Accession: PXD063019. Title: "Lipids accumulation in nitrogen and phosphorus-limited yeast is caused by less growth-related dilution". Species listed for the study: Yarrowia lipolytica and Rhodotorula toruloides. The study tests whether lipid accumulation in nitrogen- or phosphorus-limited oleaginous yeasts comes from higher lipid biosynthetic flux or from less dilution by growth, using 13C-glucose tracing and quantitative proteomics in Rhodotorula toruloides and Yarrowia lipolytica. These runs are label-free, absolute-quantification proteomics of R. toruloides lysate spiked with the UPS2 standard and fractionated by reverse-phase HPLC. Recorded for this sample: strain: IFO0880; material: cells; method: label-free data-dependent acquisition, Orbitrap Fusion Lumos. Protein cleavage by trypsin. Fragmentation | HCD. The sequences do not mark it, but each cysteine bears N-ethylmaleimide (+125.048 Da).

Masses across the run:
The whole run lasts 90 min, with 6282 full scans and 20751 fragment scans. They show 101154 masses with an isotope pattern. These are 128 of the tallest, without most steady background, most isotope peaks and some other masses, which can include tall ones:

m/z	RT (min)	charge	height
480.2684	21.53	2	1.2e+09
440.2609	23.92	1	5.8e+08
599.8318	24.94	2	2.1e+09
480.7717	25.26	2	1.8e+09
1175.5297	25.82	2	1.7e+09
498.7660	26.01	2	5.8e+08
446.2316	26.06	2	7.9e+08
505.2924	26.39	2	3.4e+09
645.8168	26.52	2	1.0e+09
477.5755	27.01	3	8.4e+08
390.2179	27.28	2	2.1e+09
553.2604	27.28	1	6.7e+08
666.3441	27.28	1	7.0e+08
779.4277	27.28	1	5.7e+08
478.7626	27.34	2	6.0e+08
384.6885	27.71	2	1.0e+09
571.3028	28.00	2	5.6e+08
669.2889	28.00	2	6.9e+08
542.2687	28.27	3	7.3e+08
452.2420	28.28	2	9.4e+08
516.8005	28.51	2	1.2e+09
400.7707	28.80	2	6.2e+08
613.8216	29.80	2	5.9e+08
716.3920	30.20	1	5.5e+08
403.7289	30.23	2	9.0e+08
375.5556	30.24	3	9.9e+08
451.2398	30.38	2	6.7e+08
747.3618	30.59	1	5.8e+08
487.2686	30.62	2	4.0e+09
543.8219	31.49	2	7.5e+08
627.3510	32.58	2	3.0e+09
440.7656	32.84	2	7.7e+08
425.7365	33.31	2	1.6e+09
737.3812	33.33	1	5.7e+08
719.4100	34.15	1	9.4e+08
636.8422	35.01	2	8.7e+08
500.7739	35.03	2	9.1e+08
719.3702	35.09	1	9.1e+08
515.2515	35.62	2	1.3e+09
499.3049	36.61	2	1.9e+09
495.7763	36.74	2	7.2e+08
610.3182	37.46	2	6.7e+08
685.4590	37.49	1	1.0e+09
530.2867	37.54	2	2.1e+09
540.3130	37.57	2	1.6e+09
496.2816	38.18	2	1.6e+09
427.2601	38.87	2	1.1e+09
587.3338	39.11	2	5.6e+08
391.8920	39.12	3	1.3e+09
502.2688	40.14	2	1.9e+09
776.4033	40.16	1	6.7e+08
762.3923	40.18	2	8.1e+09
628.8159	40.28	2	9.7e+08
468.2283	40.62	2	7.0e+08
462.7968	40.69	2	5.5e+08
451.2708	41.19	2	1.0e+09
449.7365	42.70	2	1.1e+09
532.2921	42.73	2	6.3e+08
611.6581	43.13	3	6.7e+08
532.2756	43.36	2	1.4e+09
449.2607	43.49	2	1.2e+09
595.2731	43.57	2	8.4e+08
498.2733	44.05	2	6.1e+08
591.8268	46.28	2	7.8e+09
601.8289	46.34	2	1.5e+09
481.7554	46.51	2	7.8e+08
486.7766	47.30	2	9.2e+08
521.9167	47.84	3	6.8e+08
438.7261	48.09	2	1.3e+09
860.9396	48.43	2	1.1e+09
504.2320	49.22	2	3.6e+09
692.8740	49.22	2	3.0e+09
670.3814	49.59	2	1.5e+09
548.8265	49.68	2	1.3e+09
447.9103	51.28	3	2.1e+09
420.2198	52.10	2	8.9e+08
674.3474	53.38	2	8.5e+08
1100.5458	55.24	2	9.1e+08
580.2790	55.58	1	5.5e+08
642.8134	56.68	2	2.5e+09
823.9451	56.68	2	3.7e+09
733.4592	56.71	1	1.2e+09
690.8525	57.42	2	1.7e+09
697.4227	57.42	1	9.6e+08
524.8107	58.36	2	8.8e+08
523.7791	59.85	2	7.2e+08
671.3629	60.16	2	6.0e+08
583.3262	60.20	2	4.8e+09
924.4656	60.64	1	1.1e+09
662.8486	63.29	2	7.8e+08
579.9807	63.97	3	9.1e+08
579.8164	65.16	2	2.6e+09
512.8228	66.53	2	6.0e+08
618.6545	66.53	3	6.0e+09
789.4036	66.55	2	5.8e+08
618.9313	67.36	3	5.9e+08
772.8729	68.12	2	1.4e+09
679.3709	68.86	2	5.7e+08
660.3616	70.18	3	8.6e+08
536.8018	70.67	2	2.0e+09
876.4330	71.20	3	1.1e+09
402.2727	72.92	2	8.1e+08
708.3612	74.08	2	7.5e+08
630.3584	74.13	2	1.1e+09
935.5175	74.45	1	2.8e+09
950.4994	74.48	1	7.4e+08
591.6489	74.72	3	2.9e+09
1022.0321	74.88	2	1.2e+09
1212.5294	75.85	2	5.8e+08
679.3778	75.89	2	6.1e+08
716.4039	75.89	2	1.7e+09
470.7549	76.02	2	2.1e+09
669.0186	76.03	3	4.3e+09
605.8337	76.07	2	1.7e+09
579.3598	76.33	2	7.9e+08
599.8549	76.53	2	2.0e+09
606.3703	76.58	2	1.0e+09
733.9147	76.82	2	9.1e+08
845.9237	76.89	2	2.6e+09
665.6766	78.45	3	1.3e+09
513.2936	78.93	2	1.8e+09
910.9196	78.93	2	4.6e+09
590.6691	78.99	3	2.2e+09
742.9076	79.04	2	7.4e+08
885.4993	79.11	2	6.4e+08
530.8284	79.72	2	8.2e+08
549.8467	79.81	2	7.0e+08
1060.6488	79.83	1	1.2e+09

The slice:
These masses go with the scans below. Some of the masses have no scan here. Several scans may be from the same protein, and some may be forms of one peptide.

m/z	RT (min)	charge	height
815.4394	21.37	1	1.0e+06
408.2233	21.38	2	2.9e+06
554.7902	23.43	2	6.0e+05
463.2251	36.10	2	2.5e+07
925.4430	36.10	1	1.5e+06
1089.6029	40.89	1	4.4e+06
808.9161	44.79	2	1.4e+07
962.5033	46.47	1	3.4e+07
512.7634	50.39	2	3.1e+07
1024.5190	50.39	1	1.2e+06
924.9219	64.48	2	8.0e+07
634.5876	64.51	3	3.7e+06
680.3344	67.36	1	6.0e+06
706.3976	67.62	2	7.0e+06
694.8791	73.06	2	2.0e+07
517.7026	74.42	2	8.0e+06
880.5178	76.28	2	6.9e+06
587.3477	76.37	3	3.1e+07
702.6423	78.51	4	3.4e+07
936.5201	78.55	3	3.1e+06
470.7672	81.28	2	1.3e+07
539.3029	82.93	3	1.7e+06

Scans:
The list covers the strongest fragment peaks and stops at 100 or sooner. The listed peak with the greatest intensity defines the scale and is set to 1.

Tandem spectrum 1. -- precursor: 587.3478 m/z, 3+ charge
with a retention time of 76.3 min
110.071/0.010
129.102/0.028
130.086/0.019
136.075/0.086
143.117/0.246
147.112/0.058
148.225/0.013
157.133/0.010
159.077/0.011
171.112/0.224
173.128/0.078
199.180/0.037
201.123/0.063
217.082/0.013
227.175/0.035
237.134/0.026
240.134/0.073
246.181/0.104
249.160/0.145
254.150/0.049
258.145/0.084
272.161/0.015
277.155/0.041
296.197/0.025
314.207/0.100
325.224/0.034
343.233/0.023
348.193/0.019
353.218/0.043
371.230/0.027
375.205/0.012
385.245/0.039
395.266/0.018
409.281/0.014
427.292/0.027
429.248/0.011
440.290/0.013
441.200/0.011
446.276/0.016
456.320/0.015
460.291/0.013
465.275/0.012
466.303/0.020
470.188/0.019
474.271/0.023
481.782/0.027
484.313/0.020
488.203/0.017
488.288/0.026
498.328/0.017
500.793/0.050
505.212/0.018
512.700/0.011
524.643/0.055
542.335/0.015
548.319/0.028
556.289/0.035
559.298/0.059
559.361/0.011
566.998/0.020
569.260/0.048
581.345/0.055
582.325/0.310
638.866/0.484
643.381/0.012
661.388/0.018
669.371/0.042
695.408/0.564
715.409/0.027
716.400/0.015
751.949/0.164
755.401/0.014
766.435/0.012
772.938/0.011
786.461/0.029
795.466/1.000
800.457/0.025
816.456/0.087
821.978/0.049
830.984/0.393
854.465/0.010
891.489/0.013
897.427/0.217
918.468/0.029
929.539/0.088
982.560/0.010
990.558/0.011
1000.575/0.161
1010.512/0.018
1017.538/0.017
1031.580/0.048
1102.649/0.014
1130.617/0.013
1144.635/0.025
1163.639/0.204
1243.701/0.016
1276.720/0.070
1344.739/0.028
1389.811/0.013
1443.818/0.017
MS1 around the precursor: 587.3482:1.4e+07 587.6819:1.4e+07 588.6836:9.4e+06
Top hit: VASLLLYAITRPSEVK
Confidence: very strong, 99%
Source protein: Squalene synthase (FGENESH: predicted gene_9.285, A0A0K3CJE1)
Fragment matches: [(129.102, "y1-H2O"), (130.086, "y1-NH3"), (136.075, "imm. Y"), (143.117, "a2"), (147.112, "y1"), (159.077, "int AS"), (171.112, "b2"), (173.128, "int SL-CO"), (199.180, "int LL-CO"), (201.123, "int SL"), (217.082, "int SE"), (227.175, "int LL"), (240.134, "b3-H2O"), (246.181, "y2"), (249.160, "int LY-CO"), (254.150, "int ASL-H2O"), (258.145, "b3"), (272.161, "int ASL"), (277.155, "int LY"), (296.197, "int SLL-H2O"), (314.207, "int SLL"), (343.233, "a4"), (348.193, "int LYA"), (353.218, "b4-H2O"), (371.230, "b4"), (385.245, "int ASLL"), (427.292, "int SLLL"), (456.320, "a5"), (465.275, "y8 2+"), (466.303, "b5-H2O"), (484.313, "b5"), (500.793, "y9 2+"), (581.345, "precursor-H2O 3+"), (582.325, "y10 2+"), (638.866, "y11 2+"), (695.408, "y12 2+"), (715.409, "y6"), (751.949, "y13 2+"), (786.461, "y14-H2O 2+"), (795.466, "y14 2+"), (816.456, "y7"), (821.978, "y15-H2O 2+"), (830.984, "y15 2+"), (929.539, "y8"), (982.560, "y9-H2O"), (1000.575, "y9"), (1163.639, "y10"), (1276.720, "y11"), (1389.811, "y12")]

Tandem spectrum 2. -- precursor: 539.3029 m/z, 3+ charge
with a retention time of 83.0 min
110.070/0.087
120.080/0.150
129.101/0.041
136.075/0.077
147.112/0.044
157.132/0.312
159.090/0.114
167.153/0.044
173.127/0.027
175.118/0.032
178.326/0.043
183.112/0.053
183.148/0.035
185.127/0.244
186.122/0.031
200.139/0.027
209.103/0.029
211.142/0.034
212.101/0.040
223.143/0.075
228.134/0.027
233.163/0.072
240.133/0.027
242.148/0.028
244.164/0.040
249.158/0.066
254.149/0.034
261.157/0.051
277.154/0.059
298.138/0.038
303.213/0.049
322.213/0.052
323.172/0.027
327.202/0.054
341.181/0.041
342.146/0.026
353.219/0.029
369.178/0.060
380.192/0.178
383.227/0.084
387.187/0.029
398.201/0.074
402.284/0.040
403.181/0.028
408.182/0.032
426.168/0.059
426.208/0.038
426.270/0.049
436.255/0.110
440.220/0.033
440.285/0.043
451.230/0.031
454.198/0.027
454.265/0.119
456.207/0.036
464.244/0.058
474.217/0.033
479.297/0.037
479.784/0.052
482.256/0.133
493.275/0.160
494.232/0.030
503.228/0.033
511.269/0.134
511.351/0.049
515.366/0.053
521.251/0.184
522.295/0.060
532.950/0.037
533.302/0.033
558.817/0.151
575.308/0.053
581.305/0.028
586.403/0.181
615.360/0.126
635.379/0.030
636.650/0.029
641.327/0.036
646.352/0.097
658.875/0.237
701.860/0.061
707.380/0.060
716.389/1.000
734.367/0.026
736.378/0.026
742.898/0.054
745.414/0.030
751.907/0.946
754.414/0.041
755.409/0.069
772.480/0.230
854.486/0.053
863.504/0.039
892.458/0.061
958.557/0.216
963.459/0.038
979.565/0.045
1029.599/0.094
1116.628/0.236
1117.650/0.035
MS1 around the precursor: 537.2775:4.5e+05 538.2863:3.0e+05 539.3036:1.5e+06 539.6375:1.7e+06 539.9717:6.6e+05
Top hit: IADSISAWWALVRK
Confidence: very strong, 99%
Source protein: V-type proton ATPase subunit a (AAT19DRAFT_15309, A0A2T0A6V0)
Fragment matches: [(129.101, "y1-H2O"), (147.112, "y1"), (157.132, "a2"), (159.090, "imm. W"), (185.127, "b2"), (303.213, "y2"), (369.178, "b4-H2O"), (387.187, "b4"), (402.284, "y3"), (403.181, "int DSIS"), (479.784, "y7 2+"), (482.256, "b5-H2O"), (515.366, "y4"), (533.302, "precursor-H2O 3+"), (558.817, "y9 2+"), (586.403, "y5"), (615.360, "y10 2+"), (658.875, "y11 2+"), (707.380, "y12-H2O 2+"), (716.389, "y12 2+"), (742.898, "y13-H2O 2+"), (751.907, "y13 2+"), (772.480, "y6"), (958.557, "y7"), (1029.599, "y8"), (1116.628, "y9")]

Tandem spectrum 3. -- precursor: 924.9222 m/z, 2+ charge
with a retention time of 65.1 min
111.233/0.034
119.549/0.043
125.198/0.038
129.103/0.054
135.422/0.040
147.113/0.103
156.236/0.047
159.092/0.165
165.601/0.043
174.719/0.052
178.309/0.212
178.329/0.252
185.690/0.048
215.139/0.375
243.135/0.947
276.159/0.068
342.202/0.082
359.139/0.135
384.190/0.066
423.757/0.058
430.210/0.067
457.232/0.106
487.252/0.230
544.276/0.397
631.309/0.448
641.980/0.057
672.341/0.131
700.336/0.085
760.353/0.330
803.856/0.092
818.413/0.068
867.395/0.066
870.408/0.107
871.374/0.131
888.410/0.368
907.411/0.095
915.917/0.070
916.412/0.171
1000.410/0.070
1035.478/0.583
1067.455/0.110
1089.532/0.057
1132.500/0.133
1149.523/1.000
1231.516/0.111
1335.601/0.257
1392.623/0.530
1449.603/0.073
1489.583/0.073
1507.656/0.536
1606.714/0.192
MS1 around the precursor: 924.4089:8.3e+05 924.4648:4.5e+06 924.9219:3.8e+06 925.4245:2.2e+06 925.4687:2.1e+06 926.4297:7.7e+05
Top hit: LEVDGWNFQESGPNEK
Confidence: very strong, 99%
Source protein: Squalene synthase (FGENESH: predicted gene_9.285, A0A0K3CJE1)
Fragment matches: [(129.103, "y1-H2O"), (147.113, "y1"), (159.092, "imm. W"), (215.139, "a2"), (243.135, "b2"), (276.159, "y2"), (342.202, "b3"), (359.139, "int DGW"), (457.232, "b4"), (487.252, "y4"), (544.276, "y5"), (631.309, "y6"), (672.341, "a6"), (700.336, "b6"), (760.353, "y7"), (803.856, "y14 2+"), (870.408, "y8-H2O"), (871.374, "y8-NH3"), (888.410, "y8"), (915.917, "precursor-H2O 2+"), (916.412, "precursor-NH3 2+"), (1035.478, "y9"), (1132.500, "y10-NH3"), (1149.523, "y10"), (1335.601, "y11"), (1392.623, "y12"), (1507.656, "y13"), (1606.714, "y14")]

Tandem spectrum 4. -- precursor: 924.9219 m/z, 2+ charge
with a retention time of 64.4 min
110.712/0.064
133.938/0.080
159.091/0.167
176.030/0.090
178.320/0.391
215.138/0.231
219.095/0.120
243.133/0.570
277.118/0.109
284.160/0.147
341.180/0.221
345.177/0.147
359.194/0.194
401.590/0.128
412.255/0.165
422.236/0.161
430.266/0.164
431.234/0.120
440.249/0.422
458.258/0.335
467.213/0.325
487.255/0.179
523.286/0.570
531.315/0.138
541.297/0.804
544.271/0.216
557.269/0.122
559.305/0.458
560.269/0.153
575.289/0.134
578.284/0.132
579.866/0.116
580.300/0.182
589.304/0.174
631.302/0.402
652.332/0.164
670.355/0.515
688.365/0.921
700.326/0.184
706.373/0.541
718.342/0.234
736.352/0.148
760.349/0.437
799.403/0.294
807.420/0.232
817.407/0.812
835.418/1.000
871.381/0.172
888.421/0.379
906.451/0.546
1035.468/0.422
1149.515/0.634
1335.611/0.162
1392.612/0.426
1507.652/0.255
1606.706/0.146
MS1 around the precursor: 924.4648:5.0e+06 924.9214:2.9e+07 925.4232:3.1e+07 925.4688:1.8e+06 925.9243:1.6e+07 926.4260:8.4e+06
Same precursor as scan 3. Recurring here: scan 3's y7, y8, y9, y10, y11, y12, y13 and y14.
Top hit: LEVDGWNFQESGPNEK
Confidence: very strong, 99%
Source protein: Squalene synthase (FGENESH: predicted gene_9.285, A0A0K3CJE1)
Fragment matches: [(159.091, "imm. W"), (215.138, "a2"), (243.133, "b2"), (487.255, "y4"), (544.271, "y5"), (631.302, "y6"), (700.326, "b6"), (760.349, "y7"), (871.381, "y8-NH3"), (888.421, "y8"), (1035.468, "y9"), (1149.515, "y10"), (1335.611, "y11"), (1392.612, "y12"), (1507.652, "y13"), (1606.706, "y14")]

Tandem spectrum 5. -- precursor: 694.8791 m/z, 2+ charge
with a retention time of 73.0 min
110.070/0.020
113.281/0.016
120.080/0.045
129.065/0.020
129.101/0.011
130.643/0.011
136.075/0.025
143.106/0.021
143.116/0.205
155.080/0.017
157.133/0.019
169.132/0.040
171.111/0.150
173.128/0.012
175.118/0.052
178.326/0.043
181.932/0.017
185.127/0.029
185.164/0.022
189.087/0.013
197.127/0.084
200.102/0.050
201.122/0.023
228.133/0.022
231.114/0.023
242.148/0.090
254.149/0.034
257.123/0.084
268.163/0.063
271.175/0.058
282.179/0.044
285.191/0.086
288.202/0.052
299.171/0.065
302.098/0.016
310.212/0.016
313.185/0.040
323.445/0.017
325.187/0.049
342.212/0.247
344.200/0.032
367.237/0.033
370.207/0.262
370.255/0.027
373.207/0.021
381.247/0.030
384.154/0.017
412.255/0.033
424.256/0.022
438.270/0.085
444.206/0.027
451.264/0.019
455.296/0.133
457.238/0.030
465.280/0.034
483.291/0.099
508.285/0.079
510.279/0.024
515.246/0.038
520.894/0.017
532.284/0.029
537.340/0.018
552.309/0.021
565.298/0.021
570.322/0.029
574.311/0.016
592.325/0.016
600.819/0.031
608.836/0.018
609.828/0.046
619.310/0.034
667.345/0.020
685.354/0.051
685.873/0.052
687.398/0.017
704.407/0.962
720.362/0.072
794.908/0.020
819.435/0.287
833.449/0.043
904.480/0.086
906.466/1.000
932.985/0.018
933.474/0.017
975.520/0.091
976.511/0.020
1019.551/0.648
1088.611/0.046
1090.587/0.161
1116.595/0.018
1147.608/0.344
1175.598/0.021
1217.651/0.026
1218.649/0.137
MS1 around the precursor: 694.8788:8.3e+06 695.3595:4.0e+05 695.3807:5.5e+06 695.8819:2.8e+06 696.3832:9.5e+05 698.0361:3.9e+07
Top hit: GLAGALSDPVGYLR
Confidence: very strong, 99%
Source protein: Rhomboid-type serine protease (FGENESH: predicted gene_8.214, A0A0K3CHS6)
Fragment matches: [(129.065, "int AG"), (136.075, "imm. Y"), (143.116, "a2"), (157.133, "int LA-CO"), (169.132, "int PV-CO"), (171.111, "b2"), (173.128, "int LS-CO"), (175.118, "y1"), (185.127, "int LA"), (197.127, "int PV"), (200.102, "int AGA"), (201.122, "int LS"), (242.148, "b3"), (254.149, "int PVG"), (271.175, "y2-NH3"), (288.202, "y2"), (299.171, "b4"), (313.185, "int LAGA"), (342.212, "a5"), (370.207, "b5"), (451.264, "y3"), (455.296, "a6"), (465.280, "b6-H2O"), (483.291, "b6"), (508.285, "y4"), (510.279, "y9 2+"), (552.309, "b7-H2O"), (565.298, "y11-H2O 2+"), (570.322, "b7"), (574.311, "y11 2+"), (600.819, "y12-H2O 2+"), (609.828, "y12 2+"), (667.345, "b8-H2O"), (685.354, "b8"), (685.873, "precursor-H2O 2+"), (704.407, "y6"), (819.435, "y7"), (906.466, "y8"), (1019.551, "y9"), (1090.587, "y10"), (1147.608, "y11"), (1218.649, "y12")]

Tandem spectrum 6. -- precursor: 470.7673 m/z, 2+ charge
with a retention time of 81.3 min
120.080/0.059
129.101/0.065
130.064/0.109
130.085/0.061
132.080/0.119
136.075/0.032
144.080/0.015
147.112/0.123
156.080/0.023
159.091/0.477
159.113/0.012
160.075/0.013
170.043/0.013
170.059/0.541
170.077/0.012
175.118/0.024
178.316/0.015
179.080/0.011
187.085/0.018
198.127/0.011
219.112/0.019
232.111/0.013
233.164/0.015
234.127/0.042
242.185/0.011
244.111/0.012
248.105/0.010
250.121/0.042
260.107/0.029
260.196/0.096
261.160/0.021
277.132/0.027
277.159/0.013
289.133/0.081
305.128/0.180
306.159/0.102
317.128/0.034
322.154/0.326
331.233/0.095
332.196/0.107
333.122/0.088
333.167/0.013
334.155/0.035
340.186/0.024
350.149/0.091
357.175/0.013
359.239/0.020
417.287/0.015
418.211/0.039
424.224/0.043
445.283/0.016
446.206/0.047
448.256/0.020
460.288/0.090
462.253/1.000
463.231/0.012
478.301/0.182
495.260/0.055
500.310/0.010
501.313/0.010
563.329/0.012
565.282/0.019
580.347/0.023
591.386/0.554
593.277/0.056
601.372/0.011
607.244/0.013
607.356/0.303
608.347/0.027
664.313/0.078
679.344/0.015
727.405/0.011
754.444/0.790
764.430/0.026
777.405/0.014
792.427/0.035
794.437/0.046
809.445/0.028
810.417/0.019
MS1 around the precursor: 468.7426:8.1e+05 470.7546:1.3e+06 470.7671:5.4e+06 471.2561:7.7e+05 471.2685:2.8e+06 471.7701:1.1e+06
Top hit: WYLFALK
Confidence: very strong, 99%
Source protein: Peptidase family M1-domain containing protein (AAT19DRAFT_11011, A0A2S9ZYN5)
Fragment matches: [(120.080, "imm. F"), (129.101, "y1-H2O"), (130.085, "y1-NH3"), (136.075, "imm. Y"), (147.112, "y1"), (159.091, "imm. W"), (219.112, "int FA"), (233.164, "int LF-CO"), (242.185, "y2-H2O"), (260.196, "y2"), (261.160, "int LF"), (322.154, "a2"), (331.233, "y3"), (332.196, "int LFA"), (350.149, "b2"), (424.224, "int YLF"), (445.283, "int LFAL"), (460.288, "y4-H2O"), (462.253, "precursor-NH3 2+"), (463.231, "b3"), (478.301, "y4"), (495.260, "int YLFA"), (591.386, "y5"), (754.444, "y6")]

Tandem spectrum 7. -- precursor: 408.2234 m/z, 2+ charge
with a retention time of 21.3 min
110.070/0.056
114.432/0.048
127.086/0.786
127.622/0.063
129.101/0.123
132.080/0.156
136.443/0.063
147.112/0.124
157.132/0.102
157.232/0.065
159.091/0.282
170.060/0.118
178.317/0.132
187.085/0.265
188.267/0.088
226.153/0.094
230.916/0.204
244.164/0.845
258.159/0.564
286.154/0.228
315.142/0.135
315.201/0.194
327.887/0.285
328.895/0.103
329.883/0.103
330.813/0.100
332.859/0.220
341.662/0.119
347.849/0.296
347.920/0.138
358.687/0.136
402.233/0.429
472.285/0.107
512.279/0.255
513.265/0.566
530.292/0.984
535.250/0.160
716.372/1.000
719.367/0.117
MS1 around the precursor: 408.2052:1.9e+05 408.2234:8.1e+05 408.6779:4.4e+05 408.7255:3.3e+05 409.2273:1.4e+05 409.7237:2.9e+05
Top hit: VWQSAPK
Confidence: very strong, 99%
Source protein: guanosine-diphosphatase (FGENESH: predicted gene_11.102, A0A0K3CMQ3)
Fragment matches: [(129.101, "y1-H2O"), (147.112, "y1"), (159.091, "imm. W"), (226.153, "y2-H2O"), (244.164, "y2"), (258.159, "a2"), (286.154, "b2"), (315.142, "int WQ"), (315.201, "y3"), (358.687, "y6 2+"), (402.233, "y4"), (512.279, "y5-H2O"), (513.265, "y5-NH3"), (530.292, "y5"), (716.372, "y6")]

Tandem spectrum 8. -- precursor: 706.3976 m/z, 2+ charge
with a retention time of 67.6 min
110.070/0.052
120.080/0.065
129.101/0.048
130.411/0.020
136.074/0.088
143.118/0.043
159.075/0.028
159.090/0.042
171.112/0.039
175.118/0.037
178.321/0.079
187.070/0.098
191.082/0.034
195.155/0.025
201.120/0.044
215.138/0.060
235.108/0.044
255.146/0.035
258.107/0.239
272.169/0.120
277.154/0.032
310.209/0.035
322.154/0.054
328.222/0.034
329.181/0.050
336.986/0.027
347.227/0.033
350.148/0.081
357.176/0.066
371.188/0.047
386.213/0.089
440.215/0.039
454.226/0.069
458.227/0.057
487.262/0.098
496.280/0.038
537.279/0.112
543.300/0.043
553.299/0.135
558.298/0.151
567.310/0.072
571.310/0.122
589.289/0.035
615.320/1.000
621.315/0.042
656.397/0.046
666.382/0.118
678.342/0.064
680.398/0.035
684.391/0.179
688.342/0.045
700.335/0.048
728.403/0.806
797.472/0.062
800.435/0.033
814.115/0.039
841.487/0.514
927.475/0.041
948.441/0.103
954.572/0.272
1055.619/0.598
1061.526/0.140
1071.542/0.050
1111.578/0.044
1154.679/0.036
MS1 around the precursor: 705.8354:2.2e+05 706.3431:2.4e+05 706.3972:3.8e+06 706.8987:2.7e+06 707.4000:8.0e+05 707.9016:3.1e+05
Top hit: GEAVTLILGATNPR
Confidence: very strong, 99%
Source protein: Squalene synthase (FGENESH: predicted gene_9.285, A0A0K3CJE1)
Fragment matches: [(143.118, "int AV-CO"), (159.075, "a2"), (171.112, "int AV"), (175.118, "y1"), (187.070, "b2"), (215.138, "int TL"), (255.146, "y2-NH3"), (258.107, "b3"), (272.169, "y2"), (310.209, "int TLI-H2O"), (328.222, "int TLI"), (329.181, "a4"), (357.176, "b4"), (386.213, "y3"), (440.215, "b5-H2O"), (458.227, "b5"), (487.262, "y4"), (553.299, "b6-H2O"), (558.298, "y5"), (571.310, "b6"), (615.320, "y6"), (656.397, "a7"), (666.382, "b7-H2O"), (684.391, "b7"), (728.403, "y7"), (797.472, "b8"), (841.487, "y8"), (954.572, "y9"), (1055.619, "y10"), (1154.679, "y11")]

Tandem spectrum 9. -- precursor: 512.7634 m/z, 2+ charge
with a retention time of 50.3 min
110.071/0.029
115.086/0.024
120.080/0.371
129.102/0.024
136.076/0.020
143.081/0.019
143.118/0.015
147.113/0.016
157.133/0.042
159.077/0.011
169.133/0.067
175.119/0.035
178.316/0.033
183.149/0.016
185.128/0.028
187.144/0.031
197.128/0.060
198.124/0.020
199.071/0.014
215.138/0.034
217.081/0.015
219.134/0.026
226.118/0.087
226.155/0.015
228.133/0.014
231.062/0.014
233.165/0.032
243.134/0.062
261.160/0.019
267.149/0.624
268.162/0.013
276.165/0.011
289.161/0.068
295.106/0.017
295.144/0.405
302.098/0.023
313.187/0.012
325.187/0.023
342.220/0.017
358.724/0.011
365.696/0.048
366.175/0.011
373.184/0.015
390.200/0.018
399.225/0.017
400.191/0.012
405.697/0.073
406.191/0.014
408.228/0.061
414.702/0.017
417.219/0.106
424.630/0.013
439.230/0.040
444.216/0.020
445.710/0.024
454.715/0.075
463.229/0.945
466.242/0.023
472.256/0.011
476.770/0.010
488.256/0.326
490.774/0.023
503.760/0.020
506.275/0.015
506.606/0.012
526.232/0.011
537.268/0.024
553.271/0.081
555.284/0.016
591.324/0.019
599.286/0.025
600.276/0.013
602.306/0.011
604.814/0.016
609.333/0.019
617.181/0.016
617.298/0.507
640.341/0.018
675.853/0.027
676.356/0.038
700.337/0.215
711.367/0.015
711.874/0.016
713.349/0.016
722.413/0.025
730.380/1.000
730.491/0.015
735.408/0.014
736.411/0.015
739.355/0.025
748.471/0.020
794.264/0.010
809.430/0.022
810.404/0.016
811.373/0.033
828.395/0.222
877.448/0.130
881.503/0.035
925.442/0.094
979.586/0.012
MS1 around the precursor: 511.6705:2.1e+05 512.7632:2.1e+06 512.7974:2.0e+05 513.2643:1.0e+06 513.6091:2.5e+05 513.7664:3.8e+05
Top hit: FFLEAQGGR
Confidence: very strong, 99%
Source protein: V-type proton ATPase subunit a (AAT19DRAFT_15309, A0A2T0A6V0)
Fragment matches: [(120.080, "imm. F"), (175.119, "y1"), (215.138, "int LE-CO"), (233.165, "int FL-CO"), (243.134, "int LE"), (261.160, "int FL"), (267.149, "a2"), (289.161, "y3"), (295.144, "b2"), (365.696, "y7 2+"), (390.200, "int FLE"), (400.191, "y4-NH3"), (408.228, "b3"), (417.219, "y4"), (439.230, "y8 2+"), (488.256, "y5"), (503.760, "precursor-H2O 2+"), (537.268, "b4"), (599.286, "y6-H2O"), (600.276, "y6-NH3"), (617.298, "y6"), (713.349, "y7-NH3"), (730.380, "y7"), (877.448, "y8")]

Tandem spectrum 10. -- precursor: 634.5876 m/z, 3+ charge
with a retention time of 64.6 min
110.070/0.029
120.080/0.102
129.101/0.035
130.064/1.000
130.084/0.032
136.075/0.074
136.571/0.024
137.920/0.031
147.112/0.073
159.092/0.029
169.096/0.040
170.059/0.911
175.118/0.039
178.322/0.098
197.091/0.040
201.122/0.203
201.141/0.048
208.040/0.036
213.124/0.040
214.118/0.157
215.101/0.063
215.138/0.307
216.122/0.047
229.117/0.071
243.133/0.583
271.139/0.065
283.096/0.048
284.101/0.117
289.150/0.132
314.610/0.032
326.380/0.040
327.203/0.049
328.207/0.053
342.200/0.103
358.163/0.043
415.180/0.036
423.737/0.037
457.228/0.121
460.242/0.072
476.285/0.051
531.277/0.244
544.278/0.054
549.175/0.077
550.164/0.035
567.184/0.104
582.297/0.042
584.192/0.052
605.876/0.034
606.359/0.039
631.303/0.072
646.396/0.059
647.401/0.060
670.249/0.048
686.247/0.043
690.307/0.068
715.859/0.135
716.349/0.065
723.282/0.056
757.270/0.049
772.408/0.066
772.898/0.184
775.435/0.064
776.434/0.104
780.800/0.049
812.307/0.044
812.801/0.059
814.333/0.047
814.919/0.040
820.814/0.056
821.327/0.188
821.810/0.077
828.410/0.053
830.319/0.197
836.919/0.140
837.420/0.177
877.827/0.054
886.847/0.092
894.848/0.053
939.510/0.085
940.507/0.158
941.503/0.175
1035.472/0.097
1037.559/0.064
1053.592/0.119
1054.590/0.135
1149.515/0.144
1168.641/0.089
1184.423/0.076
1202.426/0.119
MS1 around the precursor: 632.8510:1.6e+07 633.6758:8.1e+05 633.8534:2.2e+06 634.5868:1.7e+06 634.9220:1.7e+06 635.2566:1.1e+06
Against scan 3, the neutral mass is about 52.91 Da heavier. Recurring here: that scan's b2, b3, b4, y1, y5 and y6. Shifted by that mass, divided by the ion's charge: that scan's y10 to 1202.426, y14 2+ to 830.319.
Top hit: LEVDGWNFQESGPNEK plus an iron(III) ion in place of three protons (+52.911 Da), site not determined
Confidence: strong, 90%
Source protein: Squalene synthase (FGENESH: predicted gene_9.285, A0A0K3CJE1)
Fragment matches: [(120.080, "imm. F"), (129.101, "y1-H2O"), (130.084, "y1-NH3"), (147.112, "y1"), (159.092, "imm. W"), (215.138, "a2"), (243.133, "b2"), (342.200, "b3"), (457.228, "b4"), (544.278, "y5"), (631.303, "y6"), (686.247, "y11-NH3 2+"), (723.282, "y12 2+"), (821.327, "y14-H2O 2+"), (821.810, "y14-NH3 2+"), (830.319, "y14 2+"), (894.848, "y15 2+"), (1184.423, "y10-H2O"), (1202.426, "y10")]

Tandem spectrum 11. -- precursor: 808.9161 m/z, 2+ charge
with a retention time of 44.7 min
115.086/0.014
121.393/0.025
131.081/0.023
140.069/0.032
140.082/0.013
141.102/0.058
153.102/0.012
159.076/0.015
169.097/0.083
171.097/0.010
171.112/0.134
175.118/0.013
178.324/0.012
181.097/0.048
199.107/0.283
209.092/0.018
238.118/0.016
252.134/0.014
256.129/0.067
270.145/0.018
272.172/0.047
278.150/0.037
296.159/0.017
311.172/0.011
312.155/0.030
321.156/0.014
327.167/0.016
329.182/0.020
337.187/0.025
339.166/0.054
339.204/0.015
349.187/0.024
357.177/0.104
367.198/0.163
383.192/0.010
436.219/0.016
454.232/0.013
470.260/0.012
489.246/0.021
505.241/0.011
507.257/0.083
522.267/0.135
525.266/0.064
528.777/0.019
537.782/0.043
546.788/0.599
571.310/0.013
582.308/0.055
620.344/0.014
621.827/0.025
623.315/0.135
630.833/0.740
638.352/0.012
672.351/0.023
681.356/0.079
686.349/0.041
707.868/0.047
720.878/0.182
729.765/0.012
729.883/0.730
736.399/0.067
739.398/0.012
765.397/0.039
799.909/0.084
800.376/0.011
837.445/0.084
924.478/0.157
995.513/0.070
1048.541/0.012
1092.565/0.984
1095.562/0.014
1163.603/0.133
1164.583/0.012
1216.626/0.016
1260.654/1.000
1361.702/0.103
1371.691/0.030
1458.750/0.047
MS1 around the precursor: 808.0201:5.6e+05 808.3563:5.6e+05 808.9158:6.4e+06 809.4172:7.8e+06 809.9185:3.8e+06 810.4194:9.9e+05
Top hit: SAPTPAPASTITPYSR
Confidence: very strong, 99%
Source protein: Rhomboid-type serine protease (FGENESH: predicted gene_8.214, A0A0K3CHS6)
Fragment matches: [(131.081, "a2"), (141.102, "int AP-CO"), (159.076, "b2"), (169.097, "int AP"), (171.112, "int PT-CO"), (175.118, "y1"), (181.097, "int PT-H2O"), (199.107, "int PT"), (238.118, "b3-H2O"), (252.134, "int APT-H2O"), (256.129, "b3"), (270.145, "int APT"), (278.150, "int PTP-H2O"), (296.159, "int PTP"), (327.167, "int APAS"), (329.182, "a4"), (337.187, "int PAPA"), (339.166, "b4-H2O"), (357.177, "b4"), (367.198, "int APTP"), (436.219, "b5-H2O"), (454.232, "b5"), (470.260, "int PASTI"), (505.241, "y4-NH3"), (507.257, "b6-H2O"), (522.267, "y4"), (525.266, "b6"), (537.782, "y10-H2O 2+"), (546.788, "y10 2+"), (571.310, "int PASTIT"), (582.308, "y11 2+"), (621.827, "y12-H2O 2+"), (623.315, "y5"), (630.833, "y12 2+"), (672.351, "y13-H2O 2+"), (681.356, "y13 2+"), (720.878, "y14-H2O 2+"), (729.883, "y14 2+"), (736.399, "y6"), (765.397, "y15 2+"), (799.909, "precursor-H2O 2+"), (837.445, "y7"), (924.478, "y8"), (995.513, "y9"), (1092.565, "y10"), (1095.562, "b12"), (1163.603, "y11"), (1260.654, "y12"), (1361.702, "y13"), (1458.750, "y14")]

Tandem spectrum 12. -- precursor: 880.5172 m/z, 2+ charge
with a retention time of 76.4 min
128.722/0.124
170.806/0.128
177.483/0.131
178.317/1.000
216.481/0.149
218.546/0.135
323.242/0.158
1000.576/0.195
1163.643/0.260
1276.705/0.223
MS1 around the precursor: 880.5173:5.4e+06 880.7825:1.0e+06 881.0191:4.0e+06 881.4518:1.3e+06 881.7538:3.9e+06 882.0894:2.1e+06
The same neutral mass as scan 1, at another charge and at about the same time. Recurring here: that scan's y9, y10 and y11.
Top hit: VASLLLYAITRPSEVK
Confidence: weak, 60%
Source protein: Squalene synthase (FGENESH: predicted gene_9.285, A0A0K3CJE1), if the peptide is right
Fragment matches: [(1000.576, "y9"), (1163.643, "y10"), (1276.705, "y11")]

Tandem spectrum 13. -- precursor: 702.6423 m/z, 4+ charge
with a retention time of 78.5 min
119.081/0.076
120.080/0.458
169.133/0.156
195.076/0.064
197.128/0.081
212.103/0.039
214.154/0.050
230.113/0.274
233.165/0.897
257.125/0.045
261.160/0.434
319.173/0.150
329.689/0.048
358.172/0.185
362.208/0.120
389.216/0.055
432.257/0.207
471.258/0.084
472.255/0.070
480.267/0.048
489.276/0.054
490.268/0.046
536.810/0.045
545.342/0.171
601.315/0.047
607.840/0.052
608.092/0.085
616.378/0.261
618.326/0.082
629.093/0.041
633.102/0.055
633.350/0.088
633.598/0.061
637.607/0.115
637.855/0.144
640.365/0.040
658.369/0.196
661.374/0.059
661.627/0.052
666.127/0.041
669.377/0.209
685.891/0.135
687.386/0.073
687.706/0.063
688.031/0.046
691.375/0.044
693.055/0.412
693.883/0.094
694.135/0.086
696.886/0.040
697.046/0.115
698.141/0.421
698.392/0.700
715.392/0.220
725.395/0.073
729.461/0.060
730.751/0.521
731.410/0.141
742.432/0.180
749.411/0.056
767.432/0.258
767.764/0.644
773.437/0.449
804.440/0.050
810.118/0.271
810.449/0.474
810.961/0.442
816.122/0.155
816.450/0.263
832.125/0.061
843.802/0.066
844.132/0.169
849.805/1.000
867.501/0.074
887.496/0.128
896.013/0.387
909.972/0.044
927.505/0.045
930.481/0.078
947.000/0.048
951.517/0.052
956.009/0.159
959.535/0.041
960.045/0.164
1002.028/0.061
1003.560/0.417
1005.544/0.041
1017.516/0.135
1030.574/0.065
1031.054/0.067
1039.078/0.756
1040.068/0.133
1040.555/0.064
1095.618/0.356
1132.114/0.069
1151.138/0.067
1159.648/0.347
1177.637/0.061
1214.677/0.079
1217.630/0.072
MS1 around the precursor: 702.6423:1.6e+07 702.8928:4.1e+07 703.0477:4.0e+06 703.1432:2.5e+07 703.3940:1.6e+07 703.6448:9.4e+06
Top hit: FLTQQIASQGIHIRPASETLALLSGR
Confidence: very strong, 99%
Source protein: V-type proton ATPase subunit a (AAT19DRAFT_15309, A0A2T0A6V0)
Fragment matches: [(120.080, "imm. F"), (212.103, "int TQ-H2O"), (230.113, "int TQ"), (233.165, "a2"), (257.125, "int QQ"), (261.160, "b2"), (319.173, "y3"), (358.172, "int TQQ"), (362.208, "b3"), (432.257, "y4"), (471.258, "int LTQQ"), (472.255, "b4-H2O"), (490.268, "b4"), (545.342, "y5"), (607.840, "y12 2+"), (616.378, "y6"), (618.326, "b5"), (637.607, "y24 4+"), (637.855, "y24 4+ isotope"), (640.365, "y18 3+"), (669.377, "y19 3+"), (685.891, "y13 2+"), (693.055, "y20 3+"), (698.141, "precursor-H2O 4+"), (698.392, "precursor-NH3 4+"), (729.461, "y7"), (730.751, "y21 3+"), (731.410, "b6"), (742.432, "y14 2+"), (773.437, "y22 3+"), (810.961, "y15 2+"), (816.122, "y23 3+"), (816.450, "y23 3+ isotope"), (849.805, "y24 3+"), (867.501, "y16 2+"), (887.496, "y25 3+"), (896.013, "y17 2+"), (960.045, "y18 2+"), (1003.560, "y19 2+"), (1030.574, "y20-NH3 2+"), (1031.054, "b19-H2O 2+"), (1039.078, "y20 2+"), (1095.618, "y21 2+"), (1132.114, "b21 2+"), (1151.138, "y22-NH3 2+"), (1159.648, "y22 2+"), (1214.677, "y12")]

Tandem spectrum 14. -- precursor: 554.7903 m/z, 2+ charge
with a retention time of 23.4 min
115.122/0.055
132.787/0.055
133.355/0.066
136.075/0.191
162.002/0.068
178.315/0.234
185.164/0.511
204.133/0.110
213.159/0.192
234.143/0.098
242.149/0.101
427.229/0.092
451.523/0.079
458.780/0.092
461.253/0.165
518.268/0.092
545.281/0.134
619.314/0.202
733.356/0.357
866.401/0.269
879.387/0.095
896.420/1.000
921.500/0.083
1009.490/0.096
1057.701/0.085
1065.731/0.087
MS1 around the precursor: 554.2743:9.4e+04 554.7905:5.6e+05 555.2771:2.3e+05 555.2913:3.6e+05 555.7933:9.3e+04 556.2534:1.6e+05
Top hit: VLYNTNQTR
Confidence: very strong, 99%
Source protein: V-type proton ATPase subunit a (AAT19DRAFT_15309, A0A2T0A6V0)
Fragment matches: [(136.075, "imm. Y"), (185.164, "a2"), (213.159, "b2"), (518.268, "y4"), (619.314, "y5"), (733.356, "y6"), (879.387, "y7-NH3"), (896.420, "y7")]

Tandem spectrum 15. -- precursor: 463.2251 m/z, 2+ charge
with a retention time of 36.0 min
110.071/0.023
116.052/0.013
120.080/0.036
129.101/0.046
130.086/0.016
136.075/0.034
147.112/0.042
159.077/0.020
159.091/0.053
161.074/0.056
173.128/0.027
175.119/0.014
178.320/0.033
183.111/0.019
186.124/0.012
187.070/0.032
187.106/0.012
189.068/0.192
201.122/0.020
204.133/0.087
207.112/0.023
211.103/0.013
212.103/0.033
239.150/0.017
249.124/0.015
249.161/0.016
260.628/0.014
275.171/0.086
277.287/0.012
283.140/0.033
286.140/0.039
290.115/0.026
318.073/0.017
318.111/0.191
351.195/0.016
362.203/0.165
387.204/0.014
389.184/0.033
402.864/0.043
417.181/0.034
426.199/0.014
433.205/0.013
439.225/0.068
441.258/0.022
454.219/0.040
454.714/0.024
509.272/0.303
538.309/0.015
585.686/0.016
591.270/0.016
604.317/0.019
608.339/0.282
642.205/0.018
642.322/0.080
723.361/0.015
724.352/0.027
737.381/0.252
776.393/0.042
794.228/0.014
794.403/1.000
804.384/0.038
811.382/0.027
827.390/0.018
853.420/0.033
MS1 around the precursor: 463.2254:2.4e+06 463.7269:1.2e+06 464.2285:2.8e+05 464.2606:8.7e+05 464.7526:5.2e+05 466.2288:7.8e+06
Top hit: MGEVFSAGK
Confidence: very strong, 99%
Source protein: guanosine-diphosphatase (FGENESH: predicted gene_11.102, A0A0K3CMQ3)
Fragment matches: [(120.080, "imm. F"), (129.101, "y1-H2O"), (130.086, "y1-NH3"), (147.112, "y1"), (159.077, "int SA"), (161.074, "a2"), (186.124, "y2-H2O"), (187.070, "int GE"), (187.106, "y2-NH3"), (189.068, "b2"), (204.133, "y2"), (275.171, "y3"), (286.140, "int GEV"), (290.115, "a3"), (318.111, "b3"), (362.203, "y4"), (389.184, "a4"), (417.181, "b4"), (433.205, "int GEVF"), (454.219, "precursor-H2O 2+"), (454.714, "precursor-NH3 2+"), (509.272, "y5"), (608.339, "y6"), (737.381, "y7"), (776.393, "y8-H2O"), (794.403, "y8")]

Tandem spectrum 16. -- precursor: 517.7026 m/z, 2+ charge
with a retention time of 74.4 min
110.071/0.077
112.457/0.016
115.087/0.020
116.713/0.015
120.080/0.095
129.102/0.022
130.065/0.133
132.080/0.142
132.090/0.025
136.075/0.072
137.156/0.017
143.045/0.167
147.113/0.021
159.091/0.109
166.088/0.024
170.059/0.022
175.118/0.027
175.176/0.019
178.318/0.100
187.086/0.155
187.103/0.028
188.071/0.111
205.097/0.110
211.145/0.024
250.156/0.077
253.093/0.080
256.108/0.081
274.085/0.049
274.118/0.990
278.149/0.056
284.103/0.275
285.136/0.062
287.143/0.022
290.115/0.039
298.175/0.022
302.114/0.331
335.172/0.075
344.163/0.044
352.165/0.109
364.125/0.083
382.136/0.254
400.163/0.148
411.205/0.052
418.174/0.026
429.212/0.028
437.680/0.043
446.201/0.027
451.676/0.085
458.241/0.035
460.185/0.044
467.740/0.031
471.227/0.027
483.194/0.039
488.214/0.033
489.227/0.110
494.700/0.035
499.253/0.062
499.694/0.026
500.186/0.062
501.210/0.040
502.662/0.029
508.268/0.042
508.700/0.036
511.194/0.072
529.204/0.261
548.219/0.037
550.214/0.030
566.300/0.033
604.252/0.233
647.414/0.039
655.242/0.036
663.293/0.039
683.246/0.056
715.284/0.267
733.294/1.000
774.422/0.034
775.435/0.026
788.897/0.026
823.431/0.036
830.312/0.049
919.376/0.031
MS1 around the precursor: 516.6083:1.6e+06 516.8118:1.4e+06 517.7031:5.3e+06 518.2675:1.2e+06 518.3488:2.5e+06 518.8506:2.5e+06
Top hit: DWEDHFW
Confidence: very strong, 99%
Source protein: Peptidase family M1-domain containing protein (AAT19DRAFT_11011, A0A2S9ZYN5)
Fragment matches: [(110.071, "imm. H"), (120.080, "imm. F"), (159.091, "imm. W"), (187.086, "y1-H2O"), (205.097, "y1"), (253.093, "int DH"), (274.118, "a2"), (284.103, "b2-H2O"), (285.136, "int HF"), (302.114, "b2"), (352.165, "y2"), (364.125, "int EDH-H2O"), (382.136, "int EDH"), (400.163, "int DHF"), (460.185, "y6 2+"), (489.227, "y3"), (508.700, "precursor-H2O 2+"), (529.204, "int EDHF"), (604.252, "y4"), (683.246, "b5"), (715.284, "y5-H2O"), (733.294, "y5"), (830.312, "b6"), (919.376, "y6")]

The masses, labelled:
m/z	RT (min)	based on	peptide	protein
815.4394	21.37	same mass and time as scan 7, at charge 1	VWQSAPK	guanosine-diphosphatase (A0A0K3CMQ3)
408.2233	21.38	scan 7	VWQSAPK	guanosine-diphosphatase (A0A0K3CMQ3)
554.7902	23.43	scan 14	VLYNTNQTR	V-type proton ATPase subunit a (A0A2T0A6V0)
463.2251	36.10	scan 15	MGEVFSAGK	guanosine-diphosphatase (A0A0K3CMQ3)
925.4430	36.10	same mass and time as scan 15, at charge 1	MGEVFSAGK	guanosine-diphosphatase (A0A0K3CMQ3)
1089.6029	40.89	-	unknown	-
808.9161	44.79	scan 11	SAPTPAPASTITPYSR	Rhomboid-type serine protease (A0A0K3CHS6)
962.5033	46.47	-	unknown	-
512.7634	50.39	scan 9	FFLEAQGGR	V-type proton ATPase subunit a (A0A2T0A6V0)
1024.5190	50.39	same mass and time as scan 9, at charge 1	FFLEAQGGR	V-type proton ATPase subunit a (A0A2T0A6V0)
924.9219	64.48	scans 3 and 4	LEVDGWNFQESGPNEK	Squalene synthase (A0A0K3CJE1)
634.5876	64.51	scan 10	LEVDGWNFQESGPNEK with an iron(III) ion in place of three protons (+52.911 Da); the site is not settled	Squalene synthase (A0A0K3CJE1)
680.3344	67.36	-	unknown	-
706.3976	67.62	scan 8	GEAVTLILGATNPR	Squalene synthase (A0A0K3CJE1)
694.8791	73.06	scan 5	GLAGALSDPVGYLR	Rhomboid-type serine protease (A0A0K3CHS6)
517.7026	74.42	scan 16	DWEDHFW	Peptidase family M1-domain containing protein (A0A2S9ZYN5)
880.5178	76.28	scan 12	VASLLLYAITRPSEVK (uncertain)	Squalene synthase (A0A0K3CJE1), if the peptide is right
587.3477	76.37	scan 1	VASLLLYAITRPSEVK	Squalene synthase (A0A0K3CJE1)
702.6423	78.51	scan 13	FLTQQIASQGIHIRPASETLALLSGR	V-type proton ATPase subunit a (A0A2T0A6V0)
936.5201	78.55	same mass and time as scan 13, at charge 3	FLTQQIASQGIHIRPASETLALLSGR	V-type proton ATPase subunit a (A0A2T0A6V0)
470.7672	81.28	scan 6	WYLFALK	Peptidase family M1-domain containing protein (A0A2S9ZYN5)
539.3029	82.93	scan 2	IADSISAWWALVRK	V-type proton ATPase subunit a (A0A2T0A6V0)

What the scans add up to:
- Scans 1, 3, 4, 8 and 10: 3 peptides of Squalene synthase (FGENESH: predicted gene_9.285, A0A0K3CJE1). These scans cover residues 7-22, 114-129 and 339-352 of its 506 residues. Scan 12 may belong here too.
- Scans 2, 9, 13 and 14: 4 peptides of V-type proton ATPase subunit a (AAT19DRAFT_15309, A0A2T0A6V0). These scans cover residues 75-100, 150-158, 315-323 and 330-343 of its 868 residues.
- Scans 5 and 11: 2 peptides of Rhomboid-type serine protease (FGENESH: predicted gene_8.214, A0A0K3CHS6). These scans cover residues 165-180 and 236-249 of its 690 residues.
- Scans 6 and 16: 2 peptides of Peptidase family M1-domain containing protein (AAT19DRAFT_11011, A0A2S9ZYN5). These scans cover residues 436-442 and 560-566 of its 636 residues.
- Scans 7 and 15: 2 peptides of guanosine-diphosphatase (FGENESH: predicted gene_11.102, A0A0K3CMQ3). These scans cover residues 357-363 and 444-452 of its 566 residues.